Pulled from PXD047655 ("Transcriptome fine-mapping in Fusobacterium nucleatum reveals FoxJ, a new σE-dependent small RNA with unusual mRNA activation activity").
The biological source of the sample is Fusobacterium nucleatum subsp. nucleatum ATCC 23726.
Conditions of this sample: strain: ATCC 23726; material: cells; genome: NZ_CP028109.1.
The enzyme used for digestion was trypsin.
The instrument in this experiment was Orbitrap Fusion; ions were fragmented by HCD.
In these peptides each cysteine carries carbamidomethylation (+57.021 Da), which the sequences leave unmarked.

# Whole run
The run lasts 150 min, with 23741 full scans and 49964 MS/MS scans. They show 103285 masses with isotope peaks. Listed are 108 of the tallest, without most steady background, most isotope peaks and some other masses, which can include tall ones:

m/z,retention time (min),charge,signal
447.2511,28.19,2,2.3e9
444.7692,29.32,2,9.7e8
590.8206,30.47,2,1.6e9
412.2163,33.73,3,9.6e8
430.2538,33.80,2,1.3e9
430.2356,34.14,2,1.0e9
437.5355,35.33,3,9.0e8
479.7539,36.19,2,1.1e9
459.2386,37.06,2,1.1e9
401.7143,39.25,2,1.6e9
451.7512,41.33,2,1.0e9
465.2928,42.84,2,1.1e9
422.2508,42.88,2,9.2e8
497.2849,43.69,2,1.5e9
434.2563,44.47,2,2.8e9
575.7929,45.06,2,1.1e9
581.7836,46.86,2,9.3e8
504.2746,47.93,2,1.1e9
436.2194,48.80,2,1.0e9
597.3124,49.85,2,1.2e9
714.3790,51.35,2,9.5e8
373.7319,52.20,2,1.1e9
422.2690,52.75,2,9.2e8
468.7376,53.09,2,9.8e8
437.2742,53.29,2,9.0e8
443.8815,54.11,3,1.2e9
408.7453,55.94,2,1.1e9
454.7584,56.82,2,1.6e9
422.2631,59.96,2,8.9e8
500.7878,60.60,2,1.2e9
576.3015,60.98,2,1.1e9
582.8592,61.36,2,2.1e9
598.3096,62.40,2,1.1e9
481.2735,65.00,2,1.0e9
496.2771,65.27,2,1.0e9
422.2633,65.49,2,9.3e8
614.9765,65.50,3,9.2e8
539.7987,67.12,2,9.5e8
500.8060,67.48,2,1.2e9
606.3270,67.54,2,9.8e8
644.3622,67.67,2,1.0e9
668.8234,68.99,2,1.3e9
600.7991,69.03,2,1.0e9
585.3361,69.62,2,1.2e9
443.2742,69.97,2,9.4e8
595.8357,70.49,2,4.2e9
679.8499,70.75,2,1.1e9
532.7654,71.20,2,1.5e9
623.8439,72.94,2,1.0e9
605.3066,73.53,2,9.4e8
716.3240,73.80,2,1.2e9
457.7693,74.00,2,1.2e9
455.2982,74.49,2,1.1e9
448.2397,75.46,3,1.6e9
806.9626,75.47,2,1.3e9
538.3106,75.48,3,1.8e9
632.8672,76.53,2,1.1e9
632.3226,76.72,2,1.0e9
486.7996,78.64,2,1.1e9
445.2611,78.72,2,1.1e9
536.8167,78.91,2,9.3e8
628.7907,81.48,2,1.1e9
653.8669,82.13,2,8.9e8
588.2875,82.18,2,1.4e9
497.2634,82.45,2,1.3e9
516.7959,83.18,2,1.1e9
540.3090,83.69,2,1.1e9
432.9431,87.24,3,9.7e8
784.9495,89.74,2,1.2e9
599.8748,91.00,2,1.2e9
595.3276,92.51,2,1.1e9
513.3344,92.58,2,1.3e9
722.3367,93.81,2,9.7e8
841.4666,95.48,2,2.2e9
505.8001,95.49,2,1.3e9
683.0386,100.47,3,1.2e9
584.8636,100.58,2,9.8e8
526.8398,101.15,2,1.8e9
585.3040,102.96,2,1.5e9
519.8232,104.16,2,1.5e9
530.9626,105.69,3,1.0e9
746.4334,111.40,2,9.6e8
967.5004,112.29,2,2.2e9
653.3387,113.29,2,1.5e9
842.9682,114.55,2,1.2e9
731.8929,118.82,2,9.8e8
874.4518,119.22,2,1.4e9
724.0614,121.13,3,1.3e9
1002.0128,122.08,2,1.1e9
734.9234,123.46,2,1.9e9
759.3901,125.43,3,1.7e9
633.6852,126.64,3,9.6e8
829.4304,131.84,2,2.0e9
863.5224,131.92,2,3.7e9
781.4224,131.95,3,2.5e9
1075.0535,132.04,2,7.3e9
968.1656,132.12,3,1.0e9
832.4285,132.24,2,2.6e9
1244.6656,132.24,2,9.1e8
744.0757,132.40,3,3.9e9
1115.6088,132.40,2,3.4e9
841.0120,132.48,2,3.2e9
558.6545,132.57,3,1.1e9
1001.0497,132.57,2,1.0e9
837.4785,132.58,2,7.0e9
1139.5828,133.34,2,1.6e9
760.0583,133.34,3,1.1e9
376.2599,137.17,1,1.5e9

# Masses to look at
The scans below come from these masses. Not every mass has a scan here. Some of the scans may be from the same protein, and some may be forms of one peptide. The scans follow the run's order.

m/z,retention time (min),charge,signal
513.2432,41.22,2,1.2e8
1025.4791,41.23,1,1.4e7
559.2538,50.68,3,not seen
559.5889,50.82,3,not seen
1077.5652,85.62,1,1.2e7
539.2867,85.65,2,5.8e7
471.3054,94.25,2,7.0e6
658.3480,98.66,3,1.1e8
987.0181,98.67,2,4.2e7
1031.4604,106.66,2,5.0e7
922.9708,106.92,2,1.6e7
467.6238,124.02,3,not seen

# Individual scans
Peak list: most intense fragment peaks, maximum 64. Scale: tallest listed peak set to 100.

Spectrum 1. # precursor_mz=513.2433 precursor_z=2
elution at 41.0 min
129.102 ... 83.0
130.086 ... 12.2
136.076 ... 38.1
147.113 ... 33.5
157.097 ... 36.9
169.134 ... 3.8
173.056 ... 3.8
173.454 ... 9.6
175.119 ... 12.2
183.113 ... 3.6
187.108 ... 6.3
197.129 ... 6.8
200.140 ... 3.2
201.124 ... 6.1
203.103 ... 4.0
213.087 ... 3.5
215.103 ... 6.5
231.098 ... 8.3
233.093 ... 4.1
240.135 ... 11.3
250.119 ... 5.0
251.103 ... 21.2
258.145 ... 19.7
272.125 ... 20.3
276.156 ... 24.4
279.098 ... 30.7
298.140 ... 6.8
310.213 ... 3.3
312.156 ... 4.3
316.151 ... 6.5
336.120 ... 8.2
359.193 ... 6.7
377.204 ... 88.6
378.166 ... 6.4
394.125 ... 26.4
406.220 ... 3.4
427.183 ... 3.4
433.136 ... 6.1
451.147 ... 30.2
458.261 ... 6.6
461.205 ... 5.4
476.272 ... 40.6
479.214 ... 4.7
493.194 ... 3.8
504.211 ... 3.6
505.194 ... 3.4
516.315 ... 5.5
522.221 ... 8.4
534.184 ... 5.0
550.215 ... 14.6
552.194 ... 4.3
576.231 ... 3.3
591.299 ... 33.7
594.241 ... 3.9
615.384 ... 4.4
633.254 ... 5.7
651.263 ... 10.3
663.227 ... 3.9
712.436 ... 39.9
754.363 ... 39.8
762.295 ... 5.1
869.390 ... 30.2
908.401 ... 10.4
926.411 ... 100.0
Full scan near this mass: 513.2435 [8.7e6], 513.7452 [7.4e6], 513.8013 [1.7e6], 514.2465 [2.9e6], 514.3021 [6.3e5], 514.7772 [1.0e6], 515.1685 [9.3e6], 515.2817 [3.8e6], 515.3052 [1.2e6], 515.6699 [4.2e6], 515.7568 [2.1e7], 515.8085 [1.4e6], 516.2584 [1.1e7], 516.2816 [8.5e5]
Call: VGDYDVTEK, 0.99
From: DUF4367 domain-containing protein (HMPREF0397_0255, D5RAM0)
Fragment ions:
* 129.102 = a2
* 130.086 = y1-17
* 136.076 = immonium Y
* 147.113 = y1
* 157.097 = b2
* 173.056 = GD internal
* 183.113 = VT-18 internal
* 187.108 = DV-28 internal
* 201.124 = VT internal
* 203.103 = TE-28 internal
* 213.087 = TE-18 internal
* 215.103 = DV internal
* 231.098 = TE internal
* 251.103 = DY-28 internal
* 258.145 = y2-18
* 272.125 = b3
* 276.156 = y2
* 279.098 = DY internal
* 298.140 = DVT-18 internal
* 316.151 = DVT internal
* 336.120 = GDY internal
* 359.193 = y3-18
* 377.204 = y3
* 378.166 = YDV internal
* 394.125 = DYD internal
* 451.147 = GDYD internal
* 458.261 = y4-18
* 476.272 = y4
* 479.214 = YDVT internal
* 493.194 = DYDV internal
* 522.221 = a5
* 550.215 = b5
* 591.299 = y5
* 754.363 = y6
* 869.390 = y7
* 908.401 = y8-18
* 926.411 = y8

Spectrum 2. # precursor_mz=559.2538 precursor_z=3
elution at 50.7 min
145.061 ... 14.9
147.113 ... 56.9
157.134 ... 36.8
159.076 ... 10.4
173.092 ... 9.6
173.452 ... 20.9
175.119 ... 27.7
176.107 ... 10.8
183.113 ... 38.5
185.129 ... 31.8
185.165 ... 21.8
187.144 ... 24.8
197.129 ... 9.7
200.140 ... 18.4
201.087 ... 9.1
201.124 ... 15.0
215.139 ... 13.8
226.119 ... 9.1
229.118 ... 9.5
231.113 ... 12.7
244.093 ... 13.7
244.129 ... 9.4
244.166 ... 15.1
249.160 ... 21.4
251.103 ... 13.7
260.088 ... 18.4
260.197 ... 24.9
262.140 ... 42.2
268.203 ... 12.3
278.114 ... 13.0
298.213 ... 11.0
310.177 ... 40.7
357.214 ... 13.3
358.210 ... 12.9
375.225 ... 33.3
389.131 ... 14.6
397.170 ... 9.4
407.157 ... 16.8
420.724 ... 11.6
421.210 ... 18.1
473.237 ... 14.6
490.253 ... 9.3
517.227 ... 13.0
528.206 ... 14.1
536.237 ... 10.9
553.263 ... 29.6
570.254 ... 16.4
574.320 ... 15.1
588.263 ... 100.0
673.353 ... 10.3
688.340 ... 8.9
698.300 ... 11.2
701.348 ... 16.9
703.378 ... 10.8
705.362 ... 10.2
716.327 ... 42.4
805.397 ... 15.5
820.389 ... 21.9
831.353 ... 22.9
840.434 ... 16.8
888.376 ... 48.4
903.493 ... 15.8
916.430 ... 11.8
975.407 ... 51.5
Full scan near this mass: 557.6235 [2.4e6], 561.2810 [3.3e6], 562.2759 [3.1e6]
Call: AKGTDDISGDYNEYK, 0.99
From: DUF4367 domain-containing protein (HMPREF0397_0255, D5RAM0)
Fragment ions:
* 145.061 = SG internal
* 147.113 = y1
* 159.076 = GT internal
* 183.113 = b2-17
* 200.140 = b2
* 201.124 = IS internal
* 229.118 = DI internal
* 244.093 = NE internal
* 260.088 = SGD internal
* 278.114 = YN internal
* 310.177 = y2
* 358.210 = b4
* 389.131 = GTDD internal
* 407.157 = YNE internal
* 421.210 = y3-18
* 473.237 = b5
* 536.237 = y4-17
* 553.263 = y4
* 570.254 = b6-18
* 588.263 = b6
* 673.353 = a7
* 701.348 = b7
* 716.327 = y5
* 831.353 = y6
* 888.376 = y7
* 975.407 = y8

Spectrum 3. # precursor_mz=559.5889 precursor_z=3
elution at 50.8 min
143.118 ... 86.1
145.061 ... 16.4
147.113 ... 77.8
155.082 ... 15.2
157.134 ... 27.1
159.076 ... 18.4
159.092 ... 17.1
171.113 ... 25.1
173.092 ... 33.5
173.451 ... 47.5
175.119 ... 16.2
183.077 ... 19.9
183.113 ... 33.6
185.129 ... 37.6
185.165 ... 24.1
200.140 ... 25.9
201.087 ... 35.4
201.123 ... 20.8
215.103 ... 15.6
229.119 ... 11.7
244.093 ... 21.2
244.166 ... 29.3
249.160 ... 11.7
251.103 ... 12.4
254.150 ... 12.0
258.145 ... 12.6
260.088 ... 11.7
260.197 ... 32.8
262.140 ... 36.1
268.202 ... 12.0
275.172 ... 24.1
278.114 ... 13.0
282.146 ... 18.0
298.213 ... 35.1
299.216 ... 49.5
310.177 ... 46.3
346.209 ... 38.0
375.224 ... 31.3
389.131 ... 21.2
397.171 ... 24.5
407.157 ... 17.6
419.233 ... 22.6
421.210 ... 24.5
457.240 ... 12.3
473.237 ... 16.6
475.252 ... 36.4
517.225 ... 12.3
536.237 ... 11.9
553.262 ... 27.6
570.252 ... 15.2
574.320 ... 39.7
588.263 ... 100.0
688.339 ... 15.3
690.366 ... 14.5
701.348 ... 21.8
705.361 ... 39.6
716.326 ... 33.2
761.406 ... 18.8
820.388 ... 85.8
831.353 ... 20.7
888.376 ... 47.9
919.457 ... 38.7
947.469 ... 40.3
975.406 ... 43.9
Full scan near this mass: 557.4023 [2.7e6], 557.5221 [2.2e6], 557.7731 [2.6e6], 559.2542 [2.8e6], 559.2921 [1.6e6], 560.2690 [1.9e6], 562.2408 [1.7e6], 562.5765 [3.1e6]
Call: AKGTDDISGDYNEYK via the M+1 peak, 0.99
From: DUF4367 domain-containing protein (HMPREF0397_0255, D5RAM0)
Fragment ions:
* 147.113 = y1
* 183.113 = b2-17
* 200.140 = b2
* 258.145 = ISG internal
* 260.088 = SGD internal
* 310.177 = y2
* 389.131 = GTDD internal
* 407.157 = YNE internal
* 421.210 = y3-18
* 473.237 = b5
* 536.237 = y4-17
* 553.262 = y4
* 570.252 = b6-18
* 588.263 = b6
* 701.348 = b7
* 716.326 = y5
* 831.353 = y6
* 888.376 = y7
* 975.406 = y8

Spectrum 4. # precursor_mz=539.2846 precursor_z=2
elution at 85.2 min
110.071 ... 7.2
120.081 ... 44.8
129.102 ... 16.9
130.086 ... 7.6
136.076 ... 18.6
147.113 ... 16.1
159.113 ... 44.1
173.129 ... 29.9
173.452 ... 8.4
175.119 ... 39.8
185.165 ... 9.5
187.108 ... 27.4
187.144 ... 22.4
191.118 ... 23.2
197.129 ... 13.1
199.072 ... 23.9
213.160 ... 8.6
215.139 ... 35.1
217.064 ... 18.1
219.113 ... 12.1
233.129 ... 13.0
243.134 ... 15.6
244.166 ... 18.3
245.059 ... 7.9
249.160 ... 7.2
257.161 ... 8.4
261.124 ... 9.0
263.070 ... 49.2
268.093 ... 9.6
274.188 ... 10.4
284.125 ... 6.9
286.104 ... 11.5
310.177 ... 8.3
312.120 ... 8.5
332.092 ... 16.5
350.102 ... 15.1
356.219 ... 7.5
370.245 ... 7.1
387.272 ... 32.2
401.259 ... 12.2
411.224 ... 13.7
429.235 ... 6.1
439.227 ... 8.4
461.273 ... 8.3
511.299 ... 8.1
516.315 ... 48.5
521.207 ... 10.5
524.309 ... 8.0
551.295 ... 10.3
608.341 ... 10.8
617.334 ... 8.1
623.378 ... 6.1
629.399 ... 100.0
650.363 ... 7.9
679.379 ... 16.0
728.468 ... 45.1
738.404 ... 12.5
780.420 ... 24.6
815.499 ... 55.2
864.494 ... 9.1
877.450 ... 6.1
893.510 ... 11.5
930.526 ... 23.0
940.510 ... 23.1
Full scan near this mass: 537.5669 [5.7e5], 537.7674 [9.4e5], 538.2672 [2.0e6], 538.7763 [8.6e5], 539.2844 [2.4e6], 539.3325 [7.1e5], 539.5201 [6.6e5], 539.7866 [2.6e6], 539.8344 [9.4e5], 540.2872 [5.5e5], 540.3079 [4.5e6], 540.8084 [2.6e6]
Call: M[Oxidation]DSVLELVR, 0.99
From: Pole-localizer protein TmaR (tmaR, Q8RG97)
Fragment ions:
* 175.119 = y1
* 199.072 = b2-64
* 245.059 = b2-18
* 257.161 = y2-17
* 263.070 = b2
* 274.188 = y2
* 286.104 = b3-64
* 332.092 = b3-18
* 350.102 = b3
* 356.219 = LEL internal
* 370.245 = y3-17
* 387.272 = y3
* 429.235 = SVLE internal
* 516.315 = y4
* 629.399 = y5
* 728.468 = y6
* 815.499 = y7
* 930.526 = y8

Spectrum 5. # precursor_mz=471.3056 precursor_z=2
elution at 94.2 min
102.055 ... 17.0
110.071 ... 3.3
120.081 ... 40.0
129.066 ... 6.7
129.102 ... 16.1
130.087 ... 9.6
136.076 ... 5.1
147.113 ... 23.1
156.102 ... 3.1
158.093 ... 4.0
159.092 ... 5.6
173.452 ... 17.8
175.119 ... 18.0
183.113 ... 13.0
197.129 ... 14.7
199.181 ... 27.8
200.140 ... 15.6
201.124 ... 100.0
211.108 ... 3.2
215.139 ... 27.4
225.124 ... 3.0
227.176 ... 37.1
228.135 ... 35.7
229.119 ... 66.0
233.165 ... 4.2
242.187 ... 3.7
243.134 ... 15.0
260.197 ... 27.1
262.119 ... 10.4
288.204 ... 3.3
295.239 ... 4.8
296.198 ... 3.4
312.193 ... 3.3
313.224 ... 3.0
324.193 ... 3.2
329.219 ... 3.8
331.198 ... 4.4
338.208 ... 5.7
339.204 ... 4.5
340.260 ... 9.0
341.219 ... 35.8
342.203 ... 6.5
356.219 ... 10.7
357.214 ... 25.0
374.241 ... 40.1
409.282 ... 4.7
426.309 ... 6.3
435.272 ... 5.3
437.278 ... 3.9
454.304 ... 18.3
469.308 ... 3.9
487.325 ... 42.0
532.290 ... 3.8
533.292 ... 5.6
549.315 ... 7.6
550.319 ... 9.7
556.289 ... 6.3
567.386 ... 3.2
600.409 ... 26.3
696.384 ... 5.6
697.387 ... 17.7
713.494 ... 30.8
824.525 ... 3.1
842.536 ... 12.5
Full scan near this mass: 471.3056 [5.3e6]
Call: VELLLNLK, 0.99
From: Pole-localizer protein TmaR (tmaR, Q8RG97)
Fragment ions:
* 102.055 = immonium E
* 129.102 = y1-18
* 130.087 = y1-17
* 147.113 = y1
* 199.181 = LL-28 internal
* 200.140 = LN-28 internal
* 201.124 = a2
* 211.108 = b2-18
* 215.139 = EL-28 internal
* 225.124 = EL-18 internal
* 227.176 = LL internal
* 228.135 = LN internal
* 229.119 = b2
* 242.187 = y2-18
* 243.134 = EL internal
* 260.197 = y2
* 324.193 = b3-18
* 338.208 = ELL-18 internal
* 340.260 = LLL internal
* 341.219 = LLN internal
* 342.203 = b3
* 356.219 = ELL internal
* 357.214 = y3-17
* 374.241 = y3
* 437.278 = b4-18
* 454.304 = LLLN internal
* 487.325 = y4
* 600.409 = y5
* 713.494 = y6
* 824.525 = y7-18
* 842.536 = y7

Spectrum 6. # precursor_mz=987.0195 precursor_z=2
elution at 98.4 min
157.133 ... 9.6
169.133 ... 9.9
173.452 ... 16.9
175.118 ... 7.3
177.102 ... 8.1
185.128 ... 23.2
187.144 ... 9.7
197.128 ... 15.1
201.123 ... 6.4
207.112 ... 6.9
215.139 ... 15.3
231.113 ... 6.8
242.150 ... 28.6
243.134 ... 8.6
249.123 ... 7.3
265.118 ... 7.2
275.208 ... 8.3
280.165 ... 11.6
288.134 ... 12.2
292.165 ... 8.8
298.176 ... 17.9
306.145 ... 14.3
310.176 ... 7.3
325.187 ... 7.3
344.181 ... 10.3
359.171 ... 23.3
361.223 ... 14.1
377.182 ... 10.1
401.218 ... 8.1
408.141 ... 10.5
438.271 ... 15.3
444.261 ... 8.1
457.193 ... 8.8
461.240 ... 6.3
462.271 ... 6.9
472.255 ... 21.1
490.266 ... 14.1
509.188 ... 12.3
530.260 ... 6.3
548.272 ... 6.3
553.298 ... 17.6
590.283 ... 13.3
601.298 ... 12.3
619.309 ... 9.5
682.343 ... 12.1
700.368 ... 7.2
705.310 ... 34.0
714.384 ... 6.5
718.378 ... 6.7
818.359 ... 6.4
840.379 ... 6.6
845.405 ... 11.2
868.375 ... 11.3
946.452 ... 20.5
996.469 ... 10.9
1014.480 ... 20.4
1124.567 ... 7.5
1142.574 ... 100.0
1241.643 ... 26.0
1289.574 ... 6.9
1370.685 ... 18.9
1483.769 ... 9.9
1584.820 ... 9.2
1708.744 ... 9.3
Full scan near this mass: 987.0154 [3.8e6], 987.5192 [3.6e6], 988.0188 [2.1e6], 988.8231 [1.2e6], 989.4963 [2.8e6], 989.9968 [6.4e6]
Call: IAGFTLEVPVTYEDYKK, 0.99
From: DUF4367 domain-containing protein (HMPREF0397_0255, D5RAM0)
Fragment ions:
* 157.133 = a2
* 169.133 = VP-28 internal
* 185.128 = b2
* 187.144 = TL-28 internal
* 197.128 = VP internal
* 201.123 = VT internal
* 215.139 = TL internal
* 231.113 = FT-18 internal
* 242.150 = b3
* 243.134 = LE internal
* 249.123 = FT internal
* 265.118 = TY internal
* 275.208 = y2
* 280.165 = PVT-18 internal
* 288.134 = GFT-18 internal
* 292.165 = YK internal
* 298.176 = PVT internal
* 306.145 = GFT internal
* 344.181 = TLE internal
* 377.182 = AGFT internal
* 408.141 = YED internal
* 438.271 = y3
* 461.240 = PVTY internal
* 462.271 = a5
* 472.255 = b5-18
* 490.266 = b5
* 509.188 = TYED internal
* 553.298 = y4
* 590.283 = PVTYE internal
* 682.343 = y5
* 705.310 = PVTYED internal
* 714.384 = b7-18
* 845.405 = y6
* 946.452 = y7
* 1124.567 = y9-18
* 1142.574 = y9
* 1241.643 = y10
* 1370.685 = y11
* 1483.769 = y12
* 1584.820 = y13

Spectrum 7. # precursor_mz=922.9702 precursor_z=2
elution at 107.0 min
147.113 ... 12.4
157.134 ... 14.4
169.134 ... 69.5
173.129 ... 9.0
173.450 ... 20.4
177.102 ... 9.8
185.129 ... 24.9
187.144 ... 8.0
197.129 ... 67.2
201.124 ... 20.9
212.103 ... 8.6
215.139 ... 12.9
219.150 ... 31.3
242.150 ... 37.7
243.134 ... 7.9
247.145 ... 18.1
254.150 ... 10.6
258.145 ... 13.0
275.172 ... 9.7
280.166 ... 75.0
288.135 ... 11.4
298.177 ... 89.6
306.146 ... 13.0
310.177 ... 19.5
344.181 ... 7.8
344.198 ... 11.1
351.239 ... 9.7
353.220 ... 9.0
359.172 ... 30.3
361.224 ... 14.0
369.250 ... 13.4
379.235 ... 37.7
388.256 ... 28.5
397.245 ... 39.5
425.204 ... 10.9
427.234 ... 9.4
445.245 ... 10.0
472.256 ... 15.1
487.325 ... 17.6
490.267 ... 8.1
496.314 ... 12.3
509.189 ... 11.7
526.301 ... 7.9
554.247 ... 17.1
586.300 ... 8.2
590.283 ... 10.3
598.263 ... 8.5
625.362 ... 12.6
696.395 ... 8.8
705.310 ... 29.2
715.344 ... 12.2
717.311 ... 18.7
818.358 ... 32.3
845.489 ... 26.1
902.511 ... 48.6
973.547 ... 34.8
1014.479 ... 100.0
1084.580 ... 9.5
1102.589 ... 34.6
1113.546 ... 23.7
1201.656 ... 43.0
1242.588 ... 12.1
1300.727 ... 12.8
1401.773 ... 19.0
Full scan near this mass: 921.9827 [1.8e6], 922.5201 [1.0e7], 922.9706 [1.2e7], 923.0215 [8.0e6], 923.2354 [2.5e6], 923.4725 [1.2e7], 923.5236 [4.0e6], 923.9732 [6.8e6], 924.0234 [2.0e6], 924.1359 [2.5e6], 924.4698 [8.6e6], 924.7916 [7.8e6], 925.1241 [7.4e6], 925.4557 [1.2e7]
Relative to scan 6, this peptide measures about 128.10 Da lighter. Shared peaks include scan 6's b2, b3 and b5. Moved by the same mass: scan 6's y2 to 147.113 (y1 here), y3 to 310.177 (y2 here), y4 to 425.204 (y3 here), y5 to 554.247 (y4 here), y6 to 717.311 (y5 here).
Call: IAGFTLEVPVTYEDYK, 0.99
From: DUF4367 domain-containing protein (HMPREF0397_0255, D5RAM0)
Fragment ions:
* 147.113 = y1
* 157.134 = a2
* 185.129 = b2
* 242.150 = b3
* 280.166 = PVT-18 internal
* 288.135 = GFT-18 internal
* 298.177 = PVT internal
* 306.146 = GFT internal
* 310.177 = y2
* 344.181 = TLE internal
* 397.245 = VPVT internal
* 425.204 = y3
* 472.256 = b5-18
* 490.267 = b5
* 509.189 = TYED internal
* 554.247 = y4
* 590.283 = PVTYE internal
* 705.310 = PVTYED internal
* 717.311 = y5
* 818.358 = y6
* 1014.479 = y8
* 1113.546 = y9
* 1242.588 = y10

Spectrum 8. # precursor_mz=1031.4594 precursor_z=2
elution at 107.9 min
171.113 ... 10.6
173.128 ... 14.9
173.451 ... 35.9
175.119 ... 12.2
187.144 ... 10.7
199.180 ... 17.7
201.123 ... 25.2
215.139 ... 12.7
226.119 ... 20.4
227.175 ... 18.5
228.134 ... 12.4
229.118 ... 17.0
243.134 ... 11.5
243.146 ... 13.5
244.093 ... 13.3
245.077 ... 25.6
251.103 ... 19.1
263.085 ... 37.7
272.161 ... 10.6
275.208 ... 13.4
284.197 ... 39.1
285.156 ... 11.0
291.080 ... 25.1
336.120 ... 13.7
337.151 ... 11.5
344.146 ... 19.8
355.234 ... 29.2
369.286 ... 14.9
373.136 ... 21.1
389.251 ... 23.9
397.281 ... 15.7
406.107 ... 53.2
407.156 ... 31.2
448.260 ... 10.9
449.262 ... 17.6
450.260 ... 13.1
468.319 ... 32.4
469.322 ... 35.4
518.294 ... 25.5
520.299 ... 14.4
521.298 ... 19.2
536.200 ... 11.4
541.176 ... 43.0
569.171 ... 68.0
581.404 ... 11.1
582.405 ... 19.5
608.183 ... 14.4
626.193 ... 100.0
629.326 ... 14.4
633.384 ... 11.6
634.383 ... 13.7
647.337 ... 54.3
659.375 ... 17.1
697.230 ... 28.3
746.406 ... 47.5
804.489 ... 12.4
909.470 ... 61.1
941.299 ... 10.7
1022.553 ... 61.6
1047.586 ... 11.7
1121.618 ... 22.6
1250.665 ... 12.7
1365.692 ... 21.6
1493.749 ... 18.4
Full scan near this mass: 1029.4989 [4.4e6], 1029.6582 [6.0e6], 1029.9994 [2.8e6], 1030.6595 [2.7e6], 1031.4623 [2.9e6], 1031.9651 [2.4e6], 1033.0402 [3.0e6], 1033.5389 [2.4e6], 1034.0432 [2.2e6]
Call: unidentified

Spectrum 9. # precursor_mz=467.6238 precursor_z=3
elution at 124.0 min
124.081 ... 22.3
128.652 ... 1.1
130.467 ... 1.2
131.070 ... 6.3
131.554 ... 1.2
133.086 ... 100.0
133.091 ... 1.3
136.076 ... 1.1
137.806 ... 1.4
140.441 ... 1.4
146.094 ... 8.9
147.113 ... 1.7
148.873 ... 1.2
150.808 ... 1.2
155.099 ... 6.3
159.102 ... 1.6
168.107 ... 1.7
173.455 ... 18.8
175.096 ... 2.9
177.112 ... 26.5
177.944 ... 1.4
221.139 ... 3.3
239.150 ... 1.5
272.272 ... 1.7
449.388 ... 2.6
Call: unidentified

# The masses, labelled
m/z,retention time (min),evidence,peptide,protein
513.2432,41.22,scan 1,VGDYDVTEK,DUF4367 domain-containing protein (D5RAM0)
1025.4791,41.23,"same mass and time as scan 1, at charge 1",VGDYDVTEK,DUF4367 domain-containing protein (D5RAM0)
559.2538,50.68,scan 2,AKGTDDISGDYNEYK,DUF4367 domain-containing protein (D5RAM0)
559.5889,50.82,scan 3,AKGTDDISGDYNEYK via the M+1 peak,DUF4367 domain-containing protein (D5RAM0)
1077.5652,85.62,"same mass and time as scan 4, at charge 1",M[Oxidation]DSVLELVR,tmaR
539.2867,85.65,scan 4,M[Oxidation]DSVLELVR,tmaR
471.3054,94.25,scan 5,VELLLNLK,tmaR
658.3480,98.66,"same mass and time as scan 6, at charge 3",IAGFTLEVPVTYEDYKK,DUF4367 domain-containing protein (D5RAM0)
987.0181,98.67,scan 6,IAGFTLEVPVTYEDYKK,DUF4367 domain-containing protein (D5RAM0)
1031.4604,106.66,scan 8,unknown,-
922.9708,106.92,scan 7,IAGFTLEVPVTYEDYK,DUF4367 domain-containing protein (D5RAM0)
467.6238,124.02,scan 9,unknown,-

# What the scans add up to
- Scans 1, 2, 3, 6 and 7: 4 peptides of DUF4367 domain-containing protein (HMPREF0397_0255, D5RAM0). These scans cover residues 57-73, 103-117 and 124-132 of its 172 residues.
- Scans 4 and 5: 2 peptides of Pole-localizer protein TmaR (tmaR, Q8RG97). These scans cover residues 1-9 and 35-42 of its 98 residues.